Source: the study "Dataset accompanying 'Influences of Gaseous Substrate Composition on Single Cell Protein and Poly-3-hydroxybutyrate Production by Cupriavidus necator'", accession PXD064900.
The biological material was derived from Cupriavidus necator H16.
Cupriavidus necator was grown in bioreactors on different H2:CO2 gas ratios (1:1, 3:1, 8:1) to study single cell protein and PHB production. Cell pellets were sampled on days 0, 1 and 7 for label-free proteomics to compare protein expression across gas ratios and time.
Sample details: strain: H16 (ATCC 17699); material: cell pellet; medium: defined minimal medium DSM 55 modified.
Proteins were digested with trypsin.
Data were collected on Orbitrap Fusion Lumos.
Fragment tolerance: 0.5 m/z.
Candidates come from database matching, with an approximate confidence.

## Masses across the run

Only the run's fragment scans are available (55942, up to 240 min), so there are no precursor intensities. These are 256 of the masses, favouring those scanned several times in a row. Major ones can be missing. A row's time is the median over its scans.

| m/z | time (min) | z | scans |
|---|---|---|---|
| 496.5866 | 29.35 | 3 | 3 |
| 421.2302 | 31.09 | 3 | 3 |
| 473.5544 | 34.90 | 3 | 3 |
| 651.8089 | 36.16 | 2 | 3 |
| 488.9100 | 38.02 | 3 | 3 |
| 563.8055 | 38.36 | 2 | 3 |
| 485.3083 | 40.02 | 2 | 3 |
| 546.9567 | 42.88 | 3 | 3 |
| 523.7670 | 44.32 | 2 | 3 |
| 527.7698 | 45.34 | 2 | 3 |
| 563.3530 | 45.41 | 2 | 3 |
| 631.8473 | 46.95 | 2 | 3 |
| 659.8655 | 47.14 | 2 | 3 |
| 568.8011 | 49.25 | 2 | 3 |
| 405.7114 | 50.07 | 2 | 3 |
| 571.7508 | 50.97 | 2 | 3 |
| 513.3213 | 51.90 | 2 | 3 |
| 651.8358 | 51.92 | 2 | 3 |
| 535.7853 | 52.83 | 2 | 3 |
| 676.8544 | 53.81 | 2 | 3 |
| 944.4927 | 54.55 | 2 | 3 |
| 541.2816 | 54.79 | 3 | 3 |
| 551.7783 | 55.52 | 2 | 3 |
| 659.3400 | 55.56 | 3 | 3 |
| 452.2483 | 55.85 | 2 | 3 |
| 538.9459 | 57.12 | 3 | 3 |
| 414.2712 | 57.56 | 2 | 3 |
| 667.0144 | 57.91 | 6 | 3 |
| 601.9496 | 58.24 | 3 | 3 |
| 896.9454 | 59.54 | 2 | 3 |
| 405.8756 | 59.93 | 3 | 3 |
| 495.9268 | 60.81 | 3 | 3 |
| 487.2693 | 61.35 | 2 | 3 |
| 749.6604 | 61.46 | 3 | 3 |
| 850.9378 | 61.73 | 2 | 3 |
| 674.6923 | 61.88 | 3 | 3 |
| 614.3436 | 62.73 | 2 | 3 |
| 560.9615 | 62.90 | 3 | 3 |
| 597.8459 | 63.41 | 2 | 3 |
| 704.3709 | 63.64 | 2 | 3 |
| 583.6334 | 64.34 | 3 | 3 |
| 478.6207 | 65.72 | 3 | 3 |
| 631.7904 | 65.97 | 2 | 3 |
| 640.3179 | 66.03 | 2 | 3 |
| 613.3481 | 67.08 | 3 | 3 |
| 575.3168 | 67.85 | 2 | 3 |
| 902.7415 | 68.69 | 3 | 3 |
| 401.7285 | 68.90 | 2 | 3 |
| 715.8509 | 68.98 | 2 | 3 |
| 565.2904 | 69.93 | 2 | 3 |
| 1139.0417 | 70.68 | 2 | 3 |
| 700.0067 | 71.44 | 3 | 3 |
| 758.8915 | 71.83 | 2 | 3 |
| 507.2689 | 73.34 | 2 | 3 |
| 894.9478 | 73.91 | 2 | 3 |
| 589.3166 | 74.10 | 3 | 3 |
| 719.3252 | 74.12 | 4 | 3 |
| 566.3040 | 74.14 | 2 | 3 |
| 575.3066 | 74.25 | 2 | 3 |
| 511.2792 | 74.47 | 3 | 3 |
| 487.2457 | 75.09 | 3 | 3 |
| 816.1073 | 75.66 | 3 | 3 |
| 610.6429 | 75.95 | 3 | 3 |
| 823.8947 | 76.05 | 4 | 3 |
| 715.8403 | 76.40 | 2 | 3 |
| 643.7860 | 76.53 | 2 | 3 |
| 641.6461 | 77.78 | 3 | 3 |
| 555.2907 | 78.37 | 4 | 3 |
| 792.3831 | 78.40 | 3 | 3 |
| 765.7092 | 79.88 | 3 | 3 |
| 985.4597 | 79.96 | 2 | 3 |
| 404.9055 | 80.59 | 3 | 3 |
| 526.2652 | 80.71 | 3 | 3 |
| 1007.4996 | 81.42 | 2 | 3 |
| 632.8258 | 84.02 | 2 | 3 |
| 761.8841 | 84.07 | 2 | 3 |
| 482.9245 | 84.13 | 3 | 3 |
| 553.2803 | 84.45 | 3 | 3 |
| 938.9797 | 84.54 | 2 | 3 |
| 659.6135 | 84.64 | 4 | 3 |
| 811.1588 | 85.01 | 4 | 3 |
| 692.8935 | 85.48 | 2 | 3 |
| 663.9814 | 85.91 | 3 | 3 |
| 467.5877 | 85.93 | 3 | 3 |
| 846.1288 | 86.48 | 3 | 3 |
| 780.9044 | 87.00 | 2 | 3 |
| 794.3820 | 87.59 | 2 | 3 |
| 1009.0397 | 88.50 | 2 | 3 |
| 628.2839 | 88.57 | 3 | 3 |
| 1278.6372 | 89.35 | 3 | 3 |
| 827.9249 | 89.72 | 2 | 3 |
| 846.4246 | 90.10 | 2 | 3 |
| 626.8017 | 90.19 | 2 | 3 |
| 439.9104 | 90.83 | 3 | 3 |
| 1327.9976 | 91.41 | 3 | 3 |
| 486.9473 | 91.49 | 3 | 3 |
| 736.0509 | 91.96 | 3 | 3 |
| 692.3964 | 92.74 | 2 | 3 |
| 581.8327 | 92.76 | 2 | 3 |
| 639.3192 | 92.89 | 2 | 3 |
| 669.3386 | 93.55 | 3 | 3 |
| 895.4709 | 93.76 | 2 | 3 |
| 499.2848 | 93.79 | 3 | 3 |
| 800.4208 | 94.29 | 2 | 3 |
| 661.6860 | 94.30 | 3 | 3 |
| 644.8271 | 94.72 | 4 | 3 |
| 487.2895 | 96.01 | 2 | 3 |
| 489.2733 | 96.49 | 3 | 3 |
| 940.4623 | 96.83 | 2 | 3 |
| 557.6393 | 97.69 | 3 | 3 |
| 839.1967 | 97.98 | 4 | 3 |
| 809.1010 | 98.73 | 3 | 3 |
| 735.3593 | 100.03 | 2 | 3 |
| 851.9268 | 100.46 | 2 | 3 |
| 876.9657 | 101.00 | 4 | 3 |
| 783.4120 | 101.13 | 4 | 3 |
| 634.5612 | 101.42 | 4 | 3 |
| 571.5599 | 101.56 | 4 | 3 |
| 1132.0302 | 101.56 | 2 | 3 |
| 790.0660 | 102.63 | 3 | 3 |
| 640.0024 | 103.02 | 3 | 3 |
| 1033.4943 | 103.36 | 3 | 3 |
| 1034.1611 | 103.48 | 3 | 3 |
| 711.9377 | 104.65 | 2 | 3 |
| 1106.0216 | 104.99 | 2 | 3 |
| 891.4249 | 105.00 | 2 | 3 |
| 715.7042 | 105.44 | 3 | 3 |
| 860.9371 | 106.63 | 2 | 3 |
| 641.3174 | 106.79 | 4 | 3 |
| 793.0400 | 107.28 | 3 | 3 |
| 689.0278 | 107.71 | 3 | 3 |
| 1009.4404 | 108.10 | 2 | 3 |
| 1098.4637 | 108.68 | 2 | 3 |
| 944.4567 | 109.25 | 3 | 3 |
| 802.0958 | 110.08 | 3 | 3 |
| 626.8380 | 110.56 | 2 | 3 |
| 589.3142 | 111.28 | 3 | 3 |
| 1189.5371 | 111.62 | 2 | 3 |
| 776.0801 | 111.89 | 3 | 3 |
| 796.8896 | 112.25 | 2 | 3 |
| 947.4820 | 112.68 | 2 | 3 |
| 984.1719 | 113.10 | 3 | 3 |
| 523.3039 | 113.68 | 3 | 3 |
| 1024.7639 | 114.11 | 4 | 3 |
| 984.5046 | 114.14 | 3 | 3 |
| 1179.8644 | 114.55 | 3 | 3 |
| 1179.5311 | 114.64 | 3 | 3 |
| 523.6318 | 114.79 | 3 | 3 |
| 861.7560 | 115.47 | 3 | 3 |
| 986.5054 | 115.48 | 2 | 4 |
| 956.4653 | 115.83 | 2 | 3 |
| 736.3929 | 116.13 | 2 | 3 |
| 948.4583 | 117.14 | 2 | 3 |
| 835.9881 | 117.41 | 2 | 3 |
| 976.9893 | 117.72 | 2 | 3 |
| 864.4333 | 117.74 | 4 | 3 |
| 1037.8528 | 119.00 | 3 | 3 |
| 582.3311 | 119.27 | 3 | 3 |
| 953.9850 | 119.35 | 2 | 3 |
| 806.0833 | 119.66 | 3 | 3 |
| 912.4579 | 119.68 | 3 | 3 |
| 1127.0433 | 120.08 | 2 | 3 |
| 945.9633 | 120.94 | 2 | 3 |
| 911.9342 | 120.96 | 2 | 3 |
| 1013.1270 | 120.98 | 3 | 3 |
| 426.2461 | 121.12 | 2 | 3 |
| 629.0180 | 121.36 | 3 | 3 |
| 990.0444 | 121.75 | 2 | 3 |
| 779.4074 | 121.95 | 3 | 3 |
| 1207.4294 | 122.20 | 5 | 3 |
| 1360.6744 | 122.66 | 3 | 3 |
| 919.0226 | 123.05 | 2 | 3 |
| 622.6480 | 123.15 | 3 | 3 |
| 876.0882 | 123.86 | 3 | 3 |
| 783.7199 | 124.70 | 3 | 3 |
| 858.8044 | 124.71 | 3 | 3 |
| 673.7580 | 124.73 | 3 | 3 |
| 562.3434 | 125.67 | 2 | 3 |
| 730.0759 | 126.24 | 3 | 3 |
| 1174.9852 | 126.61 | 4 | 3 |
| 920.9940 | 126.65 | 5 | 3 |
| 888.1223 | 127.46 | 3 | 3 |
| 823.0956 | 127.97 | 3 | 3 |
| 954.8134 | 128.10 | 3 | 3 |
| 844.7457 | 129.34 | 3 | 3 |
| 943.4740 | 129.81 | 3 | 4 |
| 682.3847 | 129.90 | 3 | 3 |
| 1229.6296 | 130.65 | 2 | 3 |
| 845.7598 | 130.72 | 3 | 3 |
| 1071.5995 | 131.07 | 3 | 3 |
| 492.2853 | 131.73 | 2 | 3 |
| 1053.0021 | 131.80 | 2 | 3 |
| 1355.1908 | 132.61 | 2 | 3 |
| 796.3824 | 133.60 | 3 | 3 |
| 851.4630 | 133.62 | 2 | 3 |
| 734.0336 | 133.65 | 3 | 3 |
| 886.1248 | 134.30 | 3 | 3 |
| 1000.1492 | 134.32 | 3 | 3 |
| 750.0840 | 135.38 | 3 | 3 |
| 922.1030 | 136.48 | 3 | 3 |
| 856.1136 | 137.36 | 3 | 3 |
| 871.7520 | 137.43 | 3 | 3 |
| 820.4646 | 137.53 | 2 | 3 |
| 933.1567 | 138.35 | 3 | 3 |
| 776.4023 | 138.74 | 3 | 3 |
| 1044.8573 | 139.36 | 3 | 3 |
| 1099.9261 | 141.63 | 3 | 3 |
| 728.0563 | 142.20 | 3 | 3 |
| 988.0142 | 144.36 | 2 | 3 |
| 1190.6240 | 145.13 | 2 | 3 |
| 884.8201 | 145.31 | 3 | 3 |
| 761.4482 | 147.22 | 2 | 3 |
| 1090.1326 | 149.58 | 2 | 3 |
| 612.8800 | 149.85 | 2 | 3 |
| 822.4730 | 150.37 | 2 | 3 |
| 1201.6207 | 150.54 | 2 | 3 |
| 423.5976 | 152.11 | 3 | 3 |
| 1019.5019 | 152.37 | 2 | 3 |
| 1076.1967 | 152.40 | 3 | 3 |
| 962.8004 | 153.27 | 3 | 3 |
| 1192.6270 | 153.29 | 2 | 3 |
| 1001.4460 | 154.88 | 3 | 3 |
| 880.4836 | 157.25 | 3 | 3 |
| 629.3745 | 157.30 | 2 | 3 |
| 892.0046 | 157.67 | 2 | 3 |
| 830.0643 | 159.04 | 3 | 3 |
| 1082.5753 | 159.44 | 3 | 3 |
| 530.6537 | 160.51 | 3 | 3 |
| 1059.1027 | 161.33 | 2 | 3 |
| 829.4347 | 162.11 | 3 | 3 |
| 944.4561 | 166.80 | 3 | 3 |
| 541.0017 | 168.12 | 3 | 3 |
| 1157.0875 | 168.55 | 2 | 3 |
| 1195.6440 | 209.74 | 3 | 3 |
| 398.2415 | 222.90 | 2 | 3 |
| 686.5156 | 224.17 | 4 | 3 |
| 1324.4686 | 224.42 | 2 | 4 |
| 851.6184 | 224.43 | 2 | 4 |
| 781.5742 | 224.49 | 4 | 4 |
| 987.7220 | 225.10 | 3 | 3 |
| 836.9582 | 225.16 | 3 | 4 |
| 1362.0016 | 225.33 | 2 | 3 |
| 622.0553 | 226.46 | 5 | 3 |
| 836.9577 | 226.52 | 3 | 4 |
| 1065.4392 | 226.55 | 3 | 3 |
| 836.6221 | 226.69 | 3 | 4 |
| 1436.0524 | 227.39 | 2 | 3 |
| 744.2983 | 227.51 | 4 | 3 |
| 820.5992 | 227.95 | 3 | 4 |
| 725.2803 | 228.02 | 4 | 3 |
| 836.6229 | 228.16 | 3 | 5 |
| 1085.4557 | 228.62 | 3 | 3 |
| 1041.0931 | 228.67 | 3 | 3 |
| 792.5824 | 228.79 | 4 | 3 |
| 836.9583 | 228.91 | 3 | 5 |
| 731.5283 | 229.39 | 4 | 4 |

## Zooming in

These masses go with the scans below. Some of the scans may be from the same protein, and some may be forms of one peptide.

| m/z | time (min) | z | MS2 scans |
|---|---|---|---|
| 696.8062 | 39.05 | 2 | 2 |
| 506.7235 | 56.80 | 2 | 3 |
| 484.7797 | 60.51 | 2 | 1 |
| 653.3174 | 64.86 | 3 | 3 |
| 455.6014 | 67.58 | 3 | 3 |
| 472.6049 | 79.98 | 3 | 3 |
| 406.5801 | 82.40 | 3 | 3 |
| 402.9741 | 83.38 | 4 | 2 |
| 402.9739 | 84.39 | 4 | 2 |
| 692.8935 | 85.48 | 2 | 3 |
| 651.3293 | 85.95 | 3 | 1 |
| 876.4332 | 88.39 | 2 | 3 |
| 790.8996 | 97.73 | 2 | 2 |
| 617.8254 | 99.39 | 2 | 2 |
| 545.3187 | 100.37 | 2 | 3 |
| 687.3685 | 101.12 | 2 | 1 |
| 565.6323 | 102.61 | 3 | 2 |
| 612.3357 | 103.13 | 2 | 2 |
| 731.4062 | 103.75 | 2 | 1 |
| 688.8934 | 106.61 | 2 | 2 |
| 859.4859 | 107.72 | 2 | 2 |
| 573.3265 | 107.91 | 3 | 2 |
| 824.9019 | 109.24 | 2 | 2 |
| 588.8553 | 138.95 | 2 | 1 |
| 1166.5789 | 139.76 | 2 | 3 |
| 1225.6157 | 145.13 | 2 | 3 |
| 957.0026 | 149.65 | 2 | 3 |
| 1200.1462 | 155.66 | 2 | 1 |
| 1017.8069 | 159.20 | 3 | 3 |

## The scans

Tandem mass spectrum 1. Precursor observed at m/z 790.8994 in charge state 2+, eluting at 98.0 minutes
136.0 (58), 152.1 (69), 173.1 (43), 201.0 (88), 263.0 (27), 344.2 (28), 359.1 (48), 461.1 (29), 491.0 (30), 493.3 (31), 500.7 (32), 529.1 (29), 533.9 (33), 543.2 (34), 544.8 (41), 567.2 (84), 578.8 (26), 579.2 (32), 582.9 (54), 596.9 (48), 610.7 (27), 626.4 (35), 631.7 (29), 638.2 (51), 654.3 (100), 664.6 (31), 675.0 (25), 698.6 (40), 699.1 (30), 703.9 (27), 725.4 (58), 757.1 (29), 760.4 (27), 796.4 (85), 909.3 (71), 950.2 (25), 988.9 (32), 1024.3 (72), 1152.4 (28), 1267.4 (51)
Matched peaks: y5+ = 567.2; y6+ +S = 654.3; y7+ +A = 725.4; y8+ +A = 796.4; y9+ +L = 909.3; y10+ +D = 1024.3; y11+ +Q = 1152.4; y12+ +D = 1267.4; b2+ +SI = 201.0; a2+ = 173.1; a5+ = 529.1; Imm-Y = 136.0
Candidate: SIIDQDLAASTYAGR
Chance of being right: 99%
From: Glutamine--tRNA ligase (glnS, Q0K808)

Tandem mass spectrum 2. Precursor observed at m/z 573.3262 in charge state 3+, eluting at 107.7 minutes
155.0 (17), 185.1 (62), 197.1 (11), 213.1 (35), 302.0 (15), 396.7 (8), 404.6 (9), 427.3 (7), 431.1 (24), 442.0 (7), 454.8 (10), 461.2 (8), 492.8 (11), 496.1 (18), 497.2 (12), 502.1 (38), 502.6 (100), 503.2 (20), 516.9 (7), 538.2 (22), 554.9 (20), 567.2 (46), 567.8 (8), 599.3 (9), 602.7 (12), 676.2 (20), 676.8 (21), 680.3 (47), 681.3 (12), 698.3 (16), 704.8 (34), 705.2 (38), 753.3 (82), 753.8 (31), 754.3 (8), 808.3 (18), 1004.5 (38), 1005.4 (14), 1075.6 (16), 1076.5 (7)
Matched peaks: y4+ = 496.1; y5+ +A = 567.2; y6+ +L = 680.3; y7+ +K = 808.3; y7++ = 404.6; y9+ +PV = 1004.5; y10+ +A = 1075.6; y10++ = 538.2; y12++ +FE = 676.8; y13++ +G = 705.2; y14++ +P = 753.3; b2+ +LV = 213.1; a2+ = 185.1; y9++ or y14+++ = 502.6; y11++ or b12-H2O++ = 602.7; y6+ isotope = 681.3; y9+ isotope = 1005.4; y10+ isotope = 1076.5
Candidate: LVPGFEAPVKLAYSAR
Chance of being right: 99%
From: Glutamine synthetase (glnA1, Q0K990)

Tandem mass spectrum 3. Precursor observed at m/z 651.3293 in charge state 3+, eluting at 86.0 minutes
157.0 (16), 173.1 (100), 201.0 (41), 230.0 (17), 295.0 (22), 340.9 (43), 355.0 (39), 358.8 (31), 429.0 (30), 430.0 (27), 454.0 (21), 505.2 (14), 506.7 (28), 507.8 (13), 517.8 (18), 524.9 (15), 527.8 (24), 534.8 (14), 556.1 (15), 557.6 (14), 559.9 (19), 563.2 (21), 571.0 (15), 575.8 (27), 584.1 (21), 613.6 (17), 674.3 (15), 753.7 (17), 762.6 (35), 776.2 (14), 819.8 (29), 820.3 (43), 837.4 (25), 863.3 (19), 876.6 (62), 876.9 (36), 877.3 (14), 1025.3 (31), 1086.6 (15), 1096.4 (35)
Compared with scan 1, this peptide measures about 371.18 Da heavier. Shared peaks include that scan's b2+. Shifted by that mass: that scan's y6+ to 1025.3 (y9+ here), y7+ to 1096.4 (y10+ here).
Matched peaks: y6+ = 674.3; y7+ +Y = 837.4; y9+ +ST = 1025.3; y10+ +A = 1096.4; y11++ +A = 584.1; y14++ +QDL = 762.6; y15++ +D = 819.8; y16++ +I = 876.6; b2+ +SI = 201.0; b4+ +ID = 429.0; a2+ = 173.1; y14-NH3++ or y14-H2O++ = 753.7
Candidate: SIIDQDLAASTYAGRQDK
Chance of being right: 99%
From: Glutamine--tRNA ligase (glnS, Q0K808)

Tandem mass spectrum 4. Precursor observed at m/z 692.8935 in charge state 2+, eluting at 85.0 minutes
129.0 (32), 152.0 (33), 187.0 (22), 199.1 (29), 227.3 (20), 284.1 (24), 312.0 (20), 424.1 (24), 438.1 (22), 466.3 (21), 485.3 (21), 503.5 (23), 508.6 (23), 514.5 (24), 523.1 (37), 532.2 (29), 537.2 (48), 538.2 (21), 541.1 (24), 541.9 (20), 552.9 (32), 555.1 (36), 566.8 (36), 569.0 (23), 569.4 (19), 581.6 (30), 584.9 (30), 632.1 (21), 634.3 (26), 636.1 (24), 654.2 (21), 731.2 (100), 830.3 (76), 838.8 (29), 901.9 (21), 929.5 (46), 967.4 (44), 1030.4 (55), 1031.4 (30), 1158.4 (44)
Matched peaks: y6+ = 634.3; y7+ +P = 731.2; y8+ +V = 830.3; y9+ +V = 929.5; y10+ +T = 1030.4; y12+ +GA = 1158.4; b2+ +LL = 227.3; b3+ +G = 284.1; b6+ +ATV = 555.1; b7+ +V = 654.2; b5-H2O+ = 438.1; b6-H2O+ = 537.2; a2+ = 199.1; b6-H2O+ isotope = 538.2; y10+ isotope = 1031.4
Candidate: LLGATVVPVESGSR
Chance of being right: 99%
From: Tryptophan synthase beta chain (trpB, Q0K8H5)

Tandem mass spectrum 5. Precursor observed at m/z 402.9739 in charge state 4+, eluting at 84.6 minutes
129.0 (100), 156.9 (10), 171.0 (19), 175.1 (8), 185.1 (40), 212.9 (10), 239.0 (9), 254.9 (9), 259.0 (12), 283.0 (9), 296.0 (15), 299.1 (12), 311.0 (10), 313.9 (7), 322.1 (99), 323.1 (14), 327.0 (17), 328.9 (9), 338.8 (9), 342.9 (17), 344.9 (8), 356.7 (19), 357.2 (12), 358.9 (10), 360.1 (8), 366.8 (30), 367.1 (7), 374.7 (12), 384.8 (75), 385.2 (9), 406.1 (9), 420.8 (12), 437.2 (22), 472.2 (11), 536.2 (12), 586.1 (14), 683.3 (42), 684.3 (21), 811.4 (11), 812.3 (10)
Matched peaks: y1+ +R = 175.1; y2+ +F = 322.1; y3+ +D = 437.2; y4+ +V = 536.2; y5+ +F = 683.3; y6+ +K = 811.4; y6++ = 406.1; b2+ +LV = 212.9; b3++ +K = 171.0; a2+ = 185.1; y5+ isotope = 684.3
Candidate: LVKENDVKFVDFR
Chance of being right: 99%
From: Glutamine synthetase (glnA1, Q0K990)

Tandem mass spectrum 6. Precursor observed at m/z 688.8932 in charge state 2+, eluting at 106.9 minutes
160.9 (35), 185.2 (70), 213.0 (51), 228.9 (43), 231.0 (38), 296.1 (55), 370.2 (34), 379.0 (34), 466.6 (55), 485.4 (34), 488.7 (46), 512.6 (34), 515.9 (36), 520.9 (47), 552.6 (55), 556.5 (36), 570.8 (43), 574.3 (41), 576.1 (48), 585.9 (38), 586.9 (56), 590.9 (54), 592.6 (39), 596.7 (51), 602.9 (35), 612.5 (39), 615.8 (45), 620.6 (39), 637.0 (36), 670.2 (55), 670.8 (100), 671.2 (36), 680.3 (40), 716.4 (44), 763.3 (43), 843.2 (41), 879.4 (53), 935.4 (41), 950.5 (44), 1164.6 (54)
Matched peaks: y6+ = 716.4; y7+ +Y = 879.4; y8+ +A = 950.5; y10+ +TL = 1164.6; b2+ +IV = 213.0; b3-H2O+ = 296.1; a2+ = 185.2; p-H2O++ = 680.3
Candidate: IVTLAYLEPTTR
Chance of being right: 90%
From: Acyl-CoA dehydrogenase (E6A55_22560, A0AAE5ZHE8)

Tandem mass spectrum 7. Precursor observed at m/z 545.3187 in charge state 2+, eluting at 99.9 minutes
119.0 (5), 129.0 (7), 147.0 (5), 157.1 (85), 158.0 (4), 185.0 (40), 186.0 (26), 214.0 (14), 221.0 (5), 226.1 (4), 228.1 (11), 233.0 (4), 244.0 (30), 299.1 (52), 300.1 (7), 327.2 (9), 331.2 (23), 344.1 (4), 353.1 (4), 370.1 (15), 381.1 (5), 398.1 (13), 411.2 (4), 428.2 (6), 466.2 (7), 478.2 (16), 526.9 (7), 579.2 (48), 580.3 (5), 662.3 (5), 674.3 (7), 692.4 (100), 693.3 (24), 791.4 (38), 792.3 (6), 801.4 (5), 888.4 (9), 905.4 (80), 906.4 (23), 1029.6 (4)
Matched peaks: y1+ +K = 147.0; y2+ +P = 244.0; y3+ +S = 331.2; y4+ +F = 478.2; y5+ +T = 579.2; y6+ +L = 692.4; y7+ +V = 791.4; y8+ +N = 905.4; b2+ +AL = 185.0; b3+ +N = 299.1; b4+ +V = 398.1; y1-H2O+ = 129.0; y2-H2O+ = 226.1; y6-H2O+ = 674.3; y8-NH3+ = 888.4; b4-NH3+ = 381.1; a2+ = 157.1; a4+ = 370.1; y5+ isotope = 580.3; y6+ isotope = 693.3; y7+ isotope = 792.3; y8+ isotope = 906.4
Candidate: ALNVLTFSPK
Chance of being right: 99%
From: Large ribosomal subunit protein uL22 (rplV, Q0K624)

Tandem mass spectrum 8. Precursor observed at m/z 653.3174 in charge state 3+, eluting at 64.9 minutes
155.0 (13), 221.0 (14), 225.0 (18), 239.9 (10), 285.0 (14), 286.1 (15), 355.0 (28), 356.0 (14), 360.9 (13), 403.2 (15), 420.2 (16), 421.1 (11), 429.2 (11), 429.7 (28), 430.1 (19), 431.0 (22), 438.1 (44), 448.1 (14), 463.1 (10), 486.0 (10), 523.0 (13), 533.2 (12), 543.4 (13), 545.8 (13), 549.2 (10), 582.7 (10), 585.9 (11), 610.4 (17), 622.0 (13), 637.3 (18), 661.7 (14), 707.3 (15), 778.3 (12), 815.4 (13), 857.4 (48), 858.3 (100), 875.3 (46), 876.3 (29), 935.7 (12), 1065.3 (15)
Matched peaks: y4+ = 549.2; y6+ +AS = 707.3; y7+ +A = 778.3; y8+ +P = 875.3; y8++ = 438.1; y17++ = 935.7; b2+ +SH = 225.0; b8++ = 448.1; b13++ = 661.7; y8-H2O+ = 857.4; b10-H2O+ = 1065.3; b10-H2O++ = 533.2; y8-NH3+ or y16-H2O++ = 858.3; y8+ isotope = 876.3
Candidate: SHDNKPTDSTPAASNFLR
Chance of being right: 99%
From: Glutamine--tRNA ligase (glnS, Q0K808)

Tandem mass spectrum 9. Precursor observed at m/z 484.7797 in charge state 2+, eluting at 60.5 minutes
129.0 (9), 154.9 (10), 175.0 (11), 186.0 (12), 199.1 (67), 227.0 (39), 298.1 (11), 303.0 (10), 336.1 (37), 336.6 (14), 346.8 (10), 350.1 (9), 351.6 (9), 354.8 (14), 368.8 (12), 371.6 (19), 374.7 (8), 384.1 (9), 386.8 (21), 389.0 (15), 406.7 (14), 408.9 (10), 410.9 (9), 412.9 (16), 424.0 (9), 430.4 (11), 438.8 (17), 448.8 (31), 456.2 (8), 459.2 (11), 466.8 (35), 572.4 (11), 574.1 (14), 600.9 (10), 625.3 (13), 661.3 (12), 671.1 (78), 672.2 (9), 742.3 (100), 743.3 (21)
Matched peaks: y1+ +R = 175.0; y4+ +NGL = 459.2; y5+ +D = 574.1; y6+ +P = 671.1; y6++ = 336.1; y7+ +A = 742.3; y7++ = 371.6; b2+ +LI = 227.0; b3+ +A = 298.1; a2+ = 199.1; y6+ isotope = 672.2; y7+ isotope = 743.3
Candidate: LIAPDNGLR
Chance of being right: 99%
From: Aldehyde dehydrogenase family protein (H16_A0745, Q0KDM8)

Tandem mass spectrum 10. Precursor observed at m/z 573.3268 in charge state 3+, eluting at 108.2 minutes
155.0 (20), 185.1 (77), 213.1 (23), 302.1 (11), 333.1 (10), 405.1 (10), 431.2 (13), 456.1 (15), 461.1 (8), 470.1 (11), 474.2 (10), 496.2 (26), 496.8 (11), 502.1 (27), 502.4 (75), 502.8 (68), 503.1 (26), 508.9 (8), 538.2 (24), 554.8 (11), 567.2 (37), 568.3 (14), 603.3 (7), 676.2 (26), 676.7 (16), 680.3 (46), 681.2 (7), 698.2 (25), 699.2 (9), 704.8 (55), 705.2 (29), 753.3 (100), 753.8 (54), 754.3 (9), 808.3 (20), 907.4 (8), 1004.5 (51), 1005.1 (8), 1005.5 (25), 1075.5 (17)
Same precursor as scan 2. Shared peaks include that scan's y5+, y6+, y7+, y9+, y10+, y10++, y13++ and y14++.
Matched peaks: y3+ +SAR = 333.1; y4+ +Y = 496.2; y5+ +A = 567.2; y6+ +L = 680.3; y7+ +K = 808.3; y8+ +V = 907.4; y9+ +P = 1004.5; y9++ = 502.8; y10+ +A = 1075.5; y10++ = 538.2; y12++ +FE = 676.2; y13++ +G = 704.8; y14++ +P = 753.3; b2+ +LV = 213.1; b9++ = 456.1; a2+ = 185.1; y5+ isotope = 568.3; y6+ isotope = 681.2
Candidate: LVPGFEAPVKLAYSAR
Chance of being right: 99%
From: Glutamine synthetase (glnA1, Q0K990)

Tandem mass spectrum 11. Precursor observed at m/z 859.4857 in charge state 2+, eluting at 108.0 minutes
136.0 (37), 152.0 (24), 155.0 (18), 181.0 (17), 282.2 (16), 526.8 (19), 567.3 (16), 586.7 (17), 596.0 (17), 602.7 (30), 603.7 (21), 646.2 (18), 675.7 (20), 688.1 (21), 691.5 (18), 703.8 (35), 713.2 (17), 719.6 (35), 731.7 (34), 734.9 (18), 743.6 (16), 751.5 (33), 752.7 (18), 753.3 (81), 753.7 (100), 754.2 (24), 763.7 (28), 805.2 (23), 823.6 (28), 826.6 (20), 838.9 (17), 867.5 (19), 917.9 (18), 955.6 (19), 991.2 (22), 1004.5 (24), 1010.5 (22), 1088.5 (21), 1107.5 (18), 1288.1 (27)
The same neutral mass as scan 2, at another charge and at about the same time. Recurring here: that scan's y5+, y9+ and y14++.
Matched peaks: y5+ = 567.3; y9+ = 1004.5; y14++ = 753.7; a3+ = 282.2; Imm-Y = 136.0
Candidate: LVPGFEAPVKLAYSAR
Chance of being right: 90%
From: Glutamine synthetase (glnA1, Q0K990)

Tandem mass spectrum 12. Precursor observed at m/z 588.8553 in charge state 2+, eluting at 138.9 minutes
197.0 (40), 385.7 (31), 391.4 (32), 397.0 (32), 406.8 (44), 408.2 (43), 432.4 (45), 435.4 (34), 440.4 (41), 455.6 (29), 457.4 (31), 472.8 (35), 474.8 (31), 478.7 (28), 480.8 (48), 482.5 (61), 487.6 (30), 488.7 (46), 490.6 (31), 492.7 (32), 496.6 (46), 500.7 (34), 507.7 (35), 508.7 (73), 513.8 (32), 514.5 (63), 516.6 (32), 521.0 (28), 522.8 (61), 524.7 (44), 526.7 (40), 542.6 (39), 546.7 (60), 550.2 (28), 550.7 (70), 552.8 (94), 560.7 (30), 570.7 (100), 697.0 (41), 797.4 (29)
Matched peaks: no ion series assigned
Candidate: not identified

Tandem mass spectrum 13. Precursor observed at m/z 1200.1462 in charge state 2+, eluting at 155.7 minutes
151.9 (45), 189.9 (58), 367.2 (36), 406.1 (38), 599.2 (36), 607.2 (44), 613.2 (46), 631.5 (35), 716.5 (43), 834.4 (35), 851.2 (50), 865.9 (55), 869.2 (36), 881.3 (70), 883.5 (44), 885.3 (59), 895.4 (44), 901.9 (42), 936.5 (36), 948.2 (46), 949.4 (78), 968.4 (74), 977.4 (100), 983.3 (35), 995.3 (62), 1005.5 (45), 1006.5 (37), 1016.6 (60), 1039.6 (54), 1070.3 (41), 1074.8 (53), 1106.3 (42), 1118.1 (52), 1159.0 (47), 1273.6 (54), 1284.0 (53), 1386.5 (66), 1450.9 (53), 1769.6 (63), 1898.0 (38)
Matched peaks: y9+ = 881.3; y11+ +GT = 1039.6; y13+ +FS = 1273.6; y14+ +I = 1386.5; y18++ = 885.3; y19++ +Q = 949.4; y20++ +L = 1005.5; y21++ +E = 1070.3; b5-H2O+ = 613.2; b9-H2O+ = 995.3
Candidate: LFELQPGDLIFSGTPEGVGPVVK
Chance of being right: 90%
From: FAA hydrolase family protein (H16_A0361, Q0KEQ9)

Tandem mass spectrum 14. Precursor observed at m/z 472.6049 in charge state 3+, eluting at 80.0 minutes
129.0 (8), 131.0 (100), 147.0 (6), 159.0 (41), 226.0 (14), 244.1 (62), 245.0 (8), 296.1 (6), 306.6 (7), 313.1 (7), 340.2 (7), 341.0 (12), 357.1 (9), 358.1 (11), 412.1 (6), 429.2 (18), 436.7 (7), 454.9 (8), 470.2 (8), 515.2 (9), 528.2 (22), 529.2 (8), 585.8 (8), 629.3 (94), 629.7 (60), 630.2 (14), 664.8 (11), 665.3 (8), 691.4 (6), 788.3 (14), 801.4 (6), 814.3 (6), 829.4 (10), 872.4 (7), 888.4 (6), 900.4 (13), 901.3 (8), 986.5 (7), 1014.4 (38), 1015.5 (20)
Matched peaks: y1+ +K = 147.0; y2+ +P = 244.1; y3+ +N = 358.1; y4+ +A = 429.2; y5+ +V = 528.2; y6+ +Y = 691.4; y7+ +P = 788.3; y10++ +IRI = 585.8; y11++ +S = 629.3; y12++ +A = 664.8; b2+ +SA = 159.0; b5+ +SIR = 515.2; b8+ +IPY = 888.4; y1-H2O+ = 129.0; y2-H2O+ = 226.0; y3-H2O+ = 340.2; y4-NH3+ = 412.1; a2+ = 131.0; b4-H2O+ or y3-NH3+ = 341.0
Candidate: SASIRIPYVANPK
Chance of being right: 99%
From: Glutamine synthetase (glnA1, Q0K990)

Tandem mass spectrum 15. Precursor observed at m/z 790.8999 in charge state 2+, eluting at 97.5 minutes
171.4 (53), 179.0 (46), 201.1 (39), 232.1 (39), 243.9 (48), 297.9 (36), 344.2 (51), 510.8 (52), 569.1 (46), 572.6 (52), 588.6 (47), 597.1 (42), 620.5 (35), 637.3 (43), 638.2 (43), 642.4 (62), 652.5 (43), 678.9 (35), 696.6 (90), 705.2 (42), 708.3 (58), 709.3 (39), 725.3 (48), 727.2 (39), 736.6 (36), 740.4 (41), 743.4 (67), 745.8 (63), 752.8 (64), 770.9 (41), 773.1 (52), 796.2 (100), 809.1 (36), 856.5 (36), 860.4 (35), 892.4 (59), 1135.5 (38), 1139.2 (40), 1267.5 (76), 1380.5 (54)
The same precursor as scan 1. Shared peaks include scan 1's b2+, y7+, y8+ and y12+.
Matched peaks: y2+ +GR = 232.1; y7+ = 725.3; y8+ +A = 796.2; y12+ = 1267.5; y13+ +I = 1380.5; b2+ +SI = 201.1
Candidate: SIIDQDLAASTYAGR
Chance of being right: 90%
From: Glutamine--tRNA ligase (glnS, Q0K808)

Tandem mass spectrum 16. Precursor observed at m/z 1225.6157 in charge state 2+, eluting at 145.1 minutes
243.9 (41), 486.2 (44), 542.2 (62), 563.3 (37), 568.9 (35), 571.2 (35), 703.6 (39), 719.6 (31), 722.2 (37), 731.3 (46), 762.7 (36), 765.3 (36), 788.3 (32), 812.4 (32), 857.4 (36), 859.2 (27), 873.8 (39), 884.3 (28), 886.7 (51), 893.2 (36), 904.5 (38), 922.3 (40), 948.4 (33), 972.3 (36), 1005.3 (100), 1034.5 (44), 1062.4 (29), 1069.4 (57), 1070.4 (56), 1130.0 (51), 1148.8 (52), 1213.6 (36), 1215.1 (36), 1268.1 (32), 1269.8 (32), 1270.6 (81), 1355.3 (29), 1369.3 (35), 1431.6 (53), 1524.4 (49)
Matched peaks: y6+ = 542.2; y10+ = 972.3; y11+ +P = 1069.4; y13+ +GS = 1213.6; y15+ +AF = 1431.6; b5+ = 563.3; b8+ +EIV = 904.5; y9-H2O+ = 857.4; b7-NH3+ = 788.3; a10+ = 1062.4
Candidate: FATENEIVDAFGSPPGYLGPIGAK
Chance of being right: 90%
From: Proline--tRNA ligase (proS, Q0K6Q0)

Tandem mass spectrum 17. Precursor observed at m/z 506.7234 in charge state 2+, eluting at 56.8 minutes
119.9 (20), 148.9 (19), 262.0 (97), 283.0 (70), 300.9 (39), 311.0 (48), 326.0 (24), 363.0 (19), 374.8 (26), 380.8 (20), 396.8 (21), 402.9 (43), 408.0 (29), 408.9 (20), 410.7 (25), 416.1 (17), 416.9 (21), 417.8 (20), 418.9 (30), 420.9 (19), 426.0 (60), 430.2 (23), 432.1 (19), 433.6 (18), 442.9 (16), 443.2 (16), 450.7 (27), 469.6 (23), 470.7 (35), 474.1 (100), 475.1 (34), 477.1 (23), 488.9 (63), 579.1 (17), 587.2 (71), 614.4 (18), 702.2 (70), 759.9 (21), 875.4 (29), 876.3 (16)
Matched peaks: y2+ +SR = 262.0; y4+ +PD = 474.1; y5+ +L = 587.2; y6+ +D = 702.2; y7++ +Y = 433.6; b2+ +M[Oxidation]Y = 311.0; b3+ +D = 426.0; b3-H2O+ = 408.0; a1+ = 119.9; a2+ = 283.0; y4+ isotope = 475.1
Candidate: M[Oxidation]YDLPDSR
Chance of being right: 85%
From: Tryptophan synthase beta chain (trpB, Q0K8H5)

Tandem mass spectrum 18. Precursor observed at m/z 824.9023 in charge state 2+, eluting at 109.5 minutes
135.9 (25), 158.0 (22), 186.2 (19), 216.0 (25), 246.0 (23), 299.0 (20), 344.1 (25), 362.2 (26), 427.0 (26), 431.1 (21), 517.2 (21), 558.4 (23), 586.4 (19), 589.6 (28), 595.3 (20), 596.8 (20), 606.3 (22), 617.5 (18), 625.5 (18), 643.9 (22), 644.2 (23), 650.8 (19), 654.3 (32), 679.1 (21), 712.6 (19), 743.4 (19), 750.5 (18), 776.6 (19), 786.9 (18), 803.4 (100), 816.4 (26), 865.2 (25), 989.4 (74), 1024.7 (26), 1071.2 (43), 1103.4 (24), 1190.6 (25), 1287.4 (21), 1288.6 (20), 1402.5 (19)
Matched peaks: y2+ +AR = 246.0; y7+ = 803.4; y9+ +GE = 989.4; y10+ +N = 1103.4; y11+ +S = 1190.6; y12+ +P = 1287.4; y12++ = 644.2; y13+ +D = 1402.5; b3+ +VFD = 362.2; y1-NH3+ = 158.0; b3-H2O+ = 344.1; a4+ = 431.1; y12+ isotope = 1288.6
Candidate: VFDPSNGEPFAEIAR
Chance of being right: 99%
From: Aldehyde dehydrogenase family protein (H16_A0745, Q0KDM8)

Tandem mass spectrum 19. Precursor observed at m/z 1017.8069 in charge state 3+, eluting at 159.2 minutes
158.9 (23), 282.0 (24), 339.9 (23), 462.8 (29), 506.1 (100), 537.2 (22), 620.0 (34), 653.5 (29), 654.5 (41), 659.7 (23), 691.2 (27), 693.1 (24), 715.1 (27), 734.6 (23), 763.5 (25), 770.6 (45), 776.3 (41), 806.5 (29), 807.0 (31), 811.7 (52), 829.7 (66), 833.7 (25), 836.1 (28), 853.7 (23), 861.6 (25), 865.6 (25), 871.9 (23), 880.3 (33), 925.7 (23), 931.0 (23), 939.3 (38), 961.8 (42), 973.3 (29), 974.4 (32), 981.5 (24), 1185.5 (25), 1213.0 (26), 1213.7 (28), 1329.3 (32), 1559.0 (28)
Matched peaks: no ion series assigned
Candidate: unidentified

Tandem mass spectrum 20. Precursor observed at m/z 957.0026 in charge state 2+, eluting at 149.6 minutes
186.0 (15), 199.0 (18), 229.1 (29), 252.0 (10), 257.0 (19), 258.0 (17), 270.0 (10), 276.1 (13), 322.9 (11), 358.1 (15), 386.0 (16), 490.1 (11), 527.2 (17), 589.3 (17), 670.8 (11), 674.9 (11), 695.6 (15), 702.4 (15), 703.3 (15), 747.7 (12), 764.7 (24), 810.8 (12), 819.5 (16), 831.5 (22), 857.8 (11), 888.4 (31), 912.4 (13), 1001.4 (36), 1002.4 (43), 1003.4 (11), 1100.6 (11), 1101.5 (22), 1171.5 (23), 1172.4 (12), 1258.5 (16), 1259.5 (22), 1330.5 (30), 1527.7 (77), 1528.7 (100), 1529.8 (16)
Matched peaks: y2+ +TR = 276.1; y4+ +DV = 490.1; y5+ +V = 589.3; y6+ +L = 702.4; y8+ +AD = 888.4; y9+ +I = 1001.4; y10+ +V = 1100.6; y11+ +A = 1171.5; y12+ +S = 1258.5; y15+ +PTA = 1527.7; b3+ +GAG = 186.0; b4+ +A = 257.0; b5+ +E = 386.0; b11+ = 912.4; a4+ = 229.1; a5+ or y3-NH3+ = 358.1; y11+ isotope = 1172.4
Candidate: GAGAEPTASAVIADLVDVTR
Chance of being right: 99%
From: Homoserine dehydrogenase (thrA, Q0K9F8)

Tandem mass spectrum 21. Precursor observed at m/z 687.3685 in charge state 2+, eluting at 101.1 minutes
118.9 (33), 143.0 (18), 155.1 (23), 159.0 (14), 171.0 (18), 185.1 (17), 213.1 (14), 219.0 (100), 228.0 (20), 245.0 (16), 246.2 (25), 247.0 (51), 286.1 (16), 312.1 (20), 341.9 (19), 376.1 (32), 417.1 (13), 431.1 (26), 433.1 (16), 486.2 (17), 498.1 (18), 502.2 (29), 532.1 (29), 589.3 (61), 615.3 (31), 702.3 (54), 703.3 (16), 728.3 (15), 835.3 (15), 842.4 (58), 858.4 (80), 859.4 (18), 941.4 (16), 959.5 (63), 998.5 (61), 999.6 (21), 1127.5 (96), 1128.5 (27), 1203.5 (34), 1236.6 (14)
Matched peaks: y5+ = 589.3; y6+ +L = 702.3; y8+ +GV = 858.4; y9+ +T = 959.5; y11+ +DE = 1203.5; b2+ +VA = 171.0; b3+ +D = 286.1; y9-H2O+ = 941.4; b5-H2O+ = 498.1; a2+ = 143.0; y6+ isotope = 703.3; y8+ isotope = 859.4
Candidate: VADETGVLAEITR
Chance of being right: 99%
From: Homoserine dehydrogenase (thrA, Q0K9F8)

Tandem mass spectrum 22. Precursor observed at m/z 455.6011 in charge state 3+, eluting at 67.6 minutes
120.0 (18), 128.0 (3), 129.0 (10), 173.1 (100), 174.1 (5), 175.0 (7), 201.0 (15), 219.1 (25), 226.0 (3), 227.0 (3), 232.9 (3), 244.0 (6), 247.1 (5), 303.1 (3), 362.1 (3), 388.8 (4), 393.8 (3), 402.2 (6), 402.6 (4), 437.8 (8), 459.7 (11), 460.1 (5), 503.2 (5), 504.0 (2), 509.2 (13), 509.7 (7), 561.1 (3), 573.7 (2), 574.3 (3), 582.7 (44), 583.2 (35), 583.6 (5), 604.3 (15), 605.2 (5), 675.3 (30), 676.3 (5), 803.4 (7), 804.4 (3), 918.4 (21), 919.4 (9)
Matched peaks: y1+ +R = 175.0; y2+ +K = 303.1; y4+ +SL = 503.2; y5+ +T = 604.3; y6+ +A = 675.3; y7+ +K = 803.4; y7++ = 402.2; y8+ +D = 918.4; y8++ = 459.7; y9++ +V = 509.2; y10++ +F = 582.7; b2+ +SI = 201.0; y10-H2O++ = 573.7; a2+ = 173.1; Imm-F = 120.0; y5+ isotope = 605.2; y6+ isotope = 676.3; y7+ isotope = 804.4; y8+ isotope = 919.4
Candidate: SIFVDKATSLKR
Chance of being right: 99%
From: Large ribosomal subunit protein uL22 (rplV, Q0K624)

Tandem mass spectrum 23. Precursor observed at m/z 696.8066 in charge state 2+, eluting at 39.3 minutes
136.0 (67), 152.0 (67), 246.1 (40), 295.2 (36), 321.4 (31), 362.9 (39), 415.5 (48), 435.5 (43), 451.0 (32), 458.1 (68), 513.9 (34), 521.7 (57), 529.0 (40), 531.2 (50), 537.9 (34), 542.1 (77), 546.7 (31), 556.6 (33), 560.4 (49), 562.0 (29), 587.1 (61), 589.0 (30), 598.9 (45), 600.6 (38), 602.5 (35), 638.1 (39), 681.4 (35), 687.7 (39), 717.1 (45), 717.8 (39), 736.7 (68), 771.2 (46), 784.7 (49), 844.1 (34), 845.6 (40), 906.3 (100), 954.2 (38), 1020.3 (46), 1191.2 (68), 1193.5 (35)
Matched peaks: y2+ +AR = 246.1; y4+ +PD = 458.1; y8+ = 906.3; y11+ +SSL = 1193.5; b7+ = 717.1; p-H2O++ = 687.7
Candidate: QASSLDDAM[Oxidation]PDAR
Chance of being right: 99%
From: Integration host factor subunit alpha (ihfA, A0AAE6DFQ9)

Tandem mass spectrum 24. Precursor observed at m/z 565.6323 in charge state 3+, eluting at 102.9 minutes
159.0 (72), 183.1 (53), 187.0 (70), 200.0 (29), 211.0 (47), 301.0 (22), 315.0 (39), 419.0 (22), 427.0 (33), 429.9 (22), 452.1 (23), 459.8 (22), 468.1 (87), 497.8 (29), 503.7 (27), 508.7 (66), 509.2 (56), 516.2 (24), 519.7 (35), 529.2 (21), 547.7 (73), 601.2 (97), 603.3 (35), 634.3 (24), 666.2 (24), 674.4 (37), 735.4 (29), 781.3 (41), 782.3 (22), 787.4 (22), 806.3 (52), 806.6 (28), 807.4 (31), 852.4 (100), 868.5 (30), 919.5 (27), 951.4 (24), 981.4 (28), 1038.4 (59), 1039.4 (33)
Matched peaks: y4+ = 468.1; y6+ +VV = 666.2; y7+ +D = 781.3; y8+ +A = 852.4; y8++ = 427.0; y9+ +V = 951.4; y10+ +S = 1038.4; y10++ = 519.7; y15+++ = 503.7; b2+ +DA = 187.0; b3+ +Q = 315.0; a2+ = 159.0; y7+ isotope = 782.3; y10+ isotope = 1039.4
Candidate: DAQATAVSVADVVGHVR
Chance of being right: 99%
From: Proline--tRNA ligase (proS, Q0K6Q0)

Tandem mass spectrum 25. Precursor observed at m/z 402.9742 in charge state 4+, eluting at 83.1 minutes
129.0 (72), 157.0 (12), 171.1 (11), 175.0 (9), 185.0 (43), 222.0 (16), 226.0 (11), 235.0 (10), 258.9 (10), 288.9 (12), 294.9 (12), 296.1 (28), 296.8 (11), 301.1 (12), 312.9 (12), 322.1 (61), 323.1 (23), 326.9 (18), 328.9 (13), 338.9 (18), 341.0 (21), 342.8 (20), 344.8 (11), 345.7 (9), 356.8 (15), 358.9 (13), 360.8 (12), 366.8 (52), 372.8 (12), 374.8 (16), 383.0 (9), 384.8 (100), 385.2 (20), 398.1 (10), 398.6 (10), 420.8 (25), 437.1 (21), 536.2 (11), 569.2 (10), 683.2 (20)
The same precursor as scan 5, but 2 min earlier. Recurring here: that scan's b3++, y1+, y2+, y3+, y4+ and y5+.
Matched peaks: y1+ +R = 175.0; y2+ +F = 322.1; y3+ +D = 437.1; y4+ +V = 536.2; y5+ +F = 683.2; b3++ +LVK = 171.1; a2+ = 185.0; b3+ or b6-H2O++ = 341.0; p-H2O++++ = 398.6
Candidate: LVKENDVKFVDFR
Chance of being right: 99%
From: Glutamine synthetase (glnA1, Q0K990)

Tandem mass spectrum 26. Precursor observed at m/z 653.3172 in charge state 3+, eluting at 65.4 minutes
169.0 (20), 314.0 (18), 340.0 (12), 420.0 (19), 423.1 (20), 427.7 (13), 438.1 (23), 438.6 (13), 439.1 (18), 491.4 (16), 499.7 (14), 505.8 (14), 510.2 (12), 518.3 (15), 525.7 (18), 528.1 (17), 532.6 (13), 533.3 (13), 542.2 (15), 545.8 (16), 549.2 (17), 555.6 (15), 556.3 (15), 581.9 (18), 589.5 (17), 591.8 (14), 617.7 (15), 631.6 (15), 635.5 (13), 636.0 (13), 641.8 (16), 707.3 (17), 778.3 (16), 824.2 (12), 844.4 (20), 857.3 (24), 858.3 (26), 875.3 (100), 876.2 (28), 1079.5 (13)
Same precursor as scan 8. The peaks in common include that scan's y4+, y6+, y7+, y8+ and y8++.
Matched peaks: y4+ = 549.2; y6+ +AS = 707.3; y7+ +A = 778.3; y8+ +P = 875.3; y8++ = 438.1; y10++ +ST = 532.6; b3+ +SHD = 340.0; b10++ = 542.2; b10-H2O++ = 533.3; y8-NH3+ or y16-H2O++ = 858.3; y8+ isotope = 876.2
Candidate: SHDNKPTDSTPAASNFLR
Chance of being right: 99%
From: Glutamine--tRNA ligase (glnS, Q0K808)

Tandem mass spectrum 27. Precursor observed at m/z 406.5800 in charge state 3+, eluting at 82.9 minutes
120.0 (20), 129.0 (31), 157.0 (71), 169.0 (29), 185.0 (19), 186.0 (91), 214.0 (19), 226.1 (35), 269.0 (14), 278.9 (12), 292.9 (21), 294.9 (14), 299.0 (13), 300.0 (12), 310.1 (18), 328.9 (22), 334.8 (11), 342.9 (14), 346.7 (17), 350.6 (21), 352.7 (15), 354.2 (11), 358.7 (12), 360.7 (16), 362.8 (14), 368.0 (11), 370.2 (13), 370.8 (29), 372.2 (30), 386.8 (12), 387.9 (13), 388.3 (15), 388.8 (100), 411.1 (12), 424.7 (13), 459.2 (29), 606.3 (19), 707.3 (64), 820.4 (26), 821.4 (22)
Against scan 7, the neutral mass is about 128.10 Da heavier. Shared peaks include scan 7's b2+ and b3+. Moved by the same mass: scan 7's y2+ to 372.2 (y3+ here), y3+ to 459.2 (y4+ here), y4+ to 606.3 (y5+ here), y5+ to 707.3 (y6+ here), y6+ to 820.4 (y7+ here).
Matched peaks: y3+ +PKK = 372.2; y4+ +S = 459.2; y5+ +F = 606.3; y6+ +T = 707.3; y7+ +L = 820.4; b2+ +AL = 185.0; b3+ +N = 299.0; y1-H2O+ = 129.0; a2+ = 157.0; a4+ = 370.2; y6++ or y3-H2O+ = 354.2; Imm-F = 120.0
Candidate: ALNVLTFSPKK
Chance of being right: 99%
From: Large ribosomal subunit protein uL22 (rplV, Q0K624)

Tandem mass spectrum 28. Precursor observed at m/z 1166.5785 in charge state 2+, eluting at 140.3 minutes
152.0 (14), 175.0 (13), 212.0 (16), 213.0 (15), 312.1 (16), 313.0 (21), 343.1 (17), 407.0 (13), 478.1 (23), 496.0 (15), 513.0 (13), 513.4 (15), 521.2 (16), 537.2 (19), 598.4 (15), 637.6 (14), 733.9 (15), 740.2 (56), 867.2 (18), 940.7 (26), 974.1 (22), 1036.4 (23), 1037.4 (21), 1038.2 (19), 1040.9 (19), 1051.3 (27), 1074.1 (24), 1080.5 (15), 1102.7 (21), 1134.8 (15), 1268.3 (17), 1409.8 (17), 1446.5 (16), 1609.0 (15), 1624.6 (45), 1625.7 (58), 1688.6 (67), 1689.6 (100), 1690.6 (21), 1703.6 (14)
Matched peaks: y1+ +R = 175.0; y6+ = 740.2; y16+ = 1688.6; y21++ = 1102.7; b2-H2O+ = 212.0; b3-NH3+ = 312.1; b5-H2O+ = 513.4
Candidate: QTVTTLPGSSIFSSADSFAM[Oxidation]IR
Chance of being right: 60%
From: CoA transferase subunit B (H16_A1332, Q0KBZ9), if the peptide is right

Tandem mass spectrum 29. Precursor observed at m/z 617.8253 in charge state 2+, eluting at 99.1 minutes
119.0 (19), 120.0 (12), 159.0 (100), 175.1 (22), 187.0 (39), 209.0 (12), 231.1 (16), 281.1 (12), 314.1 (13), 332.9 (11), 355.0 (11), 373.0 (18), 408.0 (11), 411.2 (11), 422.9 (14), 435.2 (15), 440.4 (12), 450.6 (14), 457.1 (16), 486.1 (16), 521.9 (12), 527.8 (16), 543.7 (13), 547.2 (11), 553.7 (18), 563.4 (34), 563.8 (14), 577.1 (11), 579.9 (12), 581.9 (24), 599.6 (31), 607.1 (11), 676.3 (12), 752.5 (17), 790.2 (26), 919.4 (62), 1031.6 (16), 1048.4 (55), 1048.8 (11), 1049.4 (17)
Matched peaks: y1+ +R = 175.1; y3+ +LF = 435.2; y4+ +Q = 563.4; y5+ +L = 676.3; y6+ +N = 790.2; y7+ +E = 919.4; y8+ +E = 1048.4; b2+ +SV = 187.0; a2+ = 159.0; Imm-F = 120.0
Candidate: SVEENLQLFR
Chance of being right: 99%
From: Glutamine--tRNA ligase (glnS, Q0K808)

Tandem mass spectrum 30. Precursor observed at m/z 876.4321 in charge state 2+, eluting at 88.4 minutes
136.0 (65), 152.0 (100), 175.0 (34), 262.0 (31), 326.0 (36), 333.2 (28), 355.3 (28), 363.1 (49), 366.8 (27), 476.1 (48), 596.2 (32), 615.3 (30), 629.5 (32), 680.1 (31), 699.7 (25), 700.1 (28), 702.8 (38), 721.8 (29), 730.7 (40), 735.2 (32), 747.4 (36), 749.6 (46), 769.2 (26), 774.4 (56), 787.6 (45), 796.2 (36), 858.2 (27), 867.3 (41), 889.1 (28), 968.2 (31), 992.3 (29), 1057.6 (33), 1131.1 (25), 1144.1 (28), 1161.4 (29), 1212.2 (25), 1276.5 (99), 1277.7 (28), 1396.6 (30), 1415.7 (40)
Matched peaks: y1+ +R = 175.0; y2+ +S = 262.0; y3+ +A = 333.2; y7+ = 774.4; y11+ = 1161.4; y12+ +D = 1276.5; b4+ = 363.1; b5+ +I = 476.1; p-H2O++ = 867.3; Imm-Y = 136.0; y12+ isotope = 1277.7
Candidate: GAAYIDSQTAEQIAASR
Chance of being right: 90%
From: Glutamine--tRNA ligase (glnS, Q0K808)

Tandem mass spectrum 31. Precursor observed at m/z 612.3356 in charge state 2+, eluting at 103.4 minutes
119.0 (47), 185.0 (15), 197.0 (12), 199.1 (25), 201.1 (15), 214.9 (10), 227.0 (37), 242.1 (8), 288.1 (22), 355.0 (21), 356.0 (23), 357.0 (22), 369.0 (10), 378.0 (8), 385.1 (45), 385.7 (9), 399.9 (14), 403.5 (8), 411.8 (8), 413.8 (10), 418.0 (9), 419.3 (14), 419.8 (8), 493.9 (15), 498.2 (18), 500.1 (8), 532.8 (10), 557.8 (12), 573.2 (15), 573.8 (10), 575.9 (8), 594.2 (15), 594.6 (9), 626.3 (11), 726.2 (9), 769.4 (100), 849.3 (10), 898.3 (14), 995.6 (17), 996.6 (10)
Matched peaks: y2+ +LR = 288.1; y5+ +VAD = 573.2; y7+ +PV = 769.4; y7++ = 385.1; y8+ +E = 898.3; y9+ +P = 995.6; y9++ = 498.2; a2+ = 201.1; y9+ isotope = 996.6
Candidate: DLPEPVVADLR
Chance of being right: 99%
From: Proline--tRNA ligase (proS, Q0K6Q0)

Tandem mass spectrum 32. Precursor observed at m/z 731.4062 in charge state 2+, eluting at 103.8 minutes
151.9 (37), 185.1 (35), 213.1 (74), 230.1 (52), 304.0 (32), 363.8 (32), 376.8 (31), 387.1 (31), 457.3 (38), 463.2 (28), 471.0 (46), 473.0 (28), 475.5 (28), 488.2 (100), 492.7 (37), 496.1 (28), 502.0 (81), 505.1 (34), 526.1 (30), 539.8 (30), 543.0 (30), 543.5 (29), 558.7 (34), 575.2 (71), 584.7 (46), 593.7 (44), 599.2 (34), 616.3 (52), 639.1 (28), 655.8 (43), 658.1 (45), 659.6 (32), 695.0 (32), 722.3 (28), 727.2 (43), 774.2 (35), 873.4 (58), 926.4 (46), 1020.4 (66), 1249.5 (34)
Matched peaks: y4+ = 488.2; y6+ +AG = 616.3; y8+ +EQ = 873.4; y9+ +F = 1020.4; y10++ +Q = 575.2; y11+ +T = 1249.5; b2+ +VL = 213.1; a2+ = 185.1; p-H2O++ = 722.3
Candidate: VLTQFEQAGLLSR
Chance of being right: 80%
From: Ferric uptake regulation protein (fur, Q0K703), if the peptide is right

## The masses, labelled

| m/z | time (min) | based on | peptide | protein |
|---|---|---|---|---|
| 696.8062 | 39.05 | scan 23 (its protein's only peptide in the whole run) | QASSLDDAM[Oxidation]PDAR | ihfA (rests on one peptide) |
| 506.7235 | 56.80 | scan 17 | M[Oxidation]YDLPDSR | trpB |
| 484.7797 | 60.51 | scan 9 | LIAPDNGLR | Aldehyde dehydrogenase family protein (Q0KDM8) |
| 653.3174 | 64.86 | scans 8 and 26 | SHDNKPTDSTPAASNFLR | glnS |
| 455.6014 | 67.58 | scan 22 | SIFVDKATSLKR | rplV |
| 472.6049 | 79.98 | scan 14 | SASIRIPYVANPK | glnA1 |
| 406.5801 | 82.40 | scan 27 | ALNVLTFSPKK | rplV |
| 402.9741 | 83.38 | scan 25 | LVKENDVKFVDFR | glnA1 |
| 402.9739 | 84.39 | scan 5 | LVKENDVKFVDFR | glnA1 |
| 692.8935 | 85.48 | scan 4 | LLGATVVPVESGSR | trpB |
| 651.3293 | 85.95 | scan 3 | SIIDQDLAASTYAGRQDK | glnS |
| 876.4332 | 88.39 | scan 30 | GAAYIDSQTAEQIAASR | glnS |
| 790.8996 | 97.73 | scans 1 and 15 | SIIDQDLAASTYAGR | glnS |
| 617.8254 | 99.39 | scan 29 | SVEENLQLFR | glnS |
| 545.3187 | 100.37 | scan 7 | ALNVLTFSPK | rplV |
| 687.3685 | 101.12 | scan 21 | VADETGVLAEITR | thrA |
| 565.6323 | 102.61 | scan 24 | DAQATAVSVADVVGHVR | proS |
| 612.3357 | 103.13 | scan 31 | DLPEPVVADLR | proS |
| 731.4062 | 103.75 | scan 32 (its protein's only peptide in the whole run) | VLTQFEQAGLLSR (uncertain) | fur, if the peptide is right (rests on one peptide) |
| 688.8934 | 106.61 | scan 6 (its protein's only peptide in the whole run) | IVTLAYLEPTTR | Acyl-CoA dehydrogenase (A0AAE5ZHE8) (rests on one peptide) |
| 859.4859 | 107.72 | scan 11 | LVPGFEAPVKLAYSAR | glnA1 |
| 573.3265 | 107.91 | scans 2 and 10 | LVPGFEAPVKLAYSAR | glnA1 |
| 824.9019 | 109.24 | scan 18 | VFDPSNGEPFAEIAR | Aldehyde dehydrogenase family protein (Q0KDM8) |
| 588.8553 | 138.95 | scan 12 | unknown | - |
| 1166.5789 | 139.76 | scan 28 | QTVTTLPGSSIFSSADSFAM[Oxidation]IR (uncertain) | CoA transferase subunit B (Q0KBZ9), if the peptide is right |
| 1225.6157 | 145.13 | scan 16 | FATENEIVDAFGSPPGYLGPIGAK | proS |
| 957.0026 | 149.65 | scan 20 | GAGAEPTASAVIADLVDVTR | thrA |
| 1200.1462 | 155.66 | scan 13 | LFELQPGDLIFSGTPEGVGPVVK | FAA hydrolase family protein (Q0KEQ9) |
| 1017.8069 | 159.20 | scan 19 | unknown | - |

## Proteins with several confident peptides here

- Scans 1, 3, 8, 15, 26, 29 and 30: 5 peptides of Glutamine--tRNA ligase (glnS, Q0K808). These scans cover residues 2-37, 144-160 and 176-185 of its 585 residues.
- Scans 2, 5, 10, 11, 14 and 25: 3 peptides of Glutamine synthetase (glnA1, Q0K990). These scans cover residues 11-23, 325-340 and 343-355 of its 471 residues.
- Scans 4 and 17: 2 peptides of Tryptophan synthase beta chain (trpB, Q0K8H5). These scans cover residues 1-8 and 154-167 of its 397 residues.
- Scans 7, 22 and 27: 3 peptides of Large ribosomal subunit protein uL22 (rplV, Q0K624). These scans cover residues 32-42 and 73-84 of its 109 residues.
- Scans 9 and 18: 2 peptides of Aldehyde dehydrogenase family protein (H16_A0745, Q0KDM8). These scans cover residues 11-19 and 22-36 of its 478 residues.
- Scans 16, 24 and 31: 3 peptides of Proline--tRNA ligase (proS, Q0K6Q0). These scans cover residues 320-343, 379-389 and 552-568 of its 573 residues.
- Scans 20 and 21: 2 peptides of Homoserine dehydrogenase (thrA, Q0K9F8). These scans cover residues 300-319 and 360-372 of its 436 residues.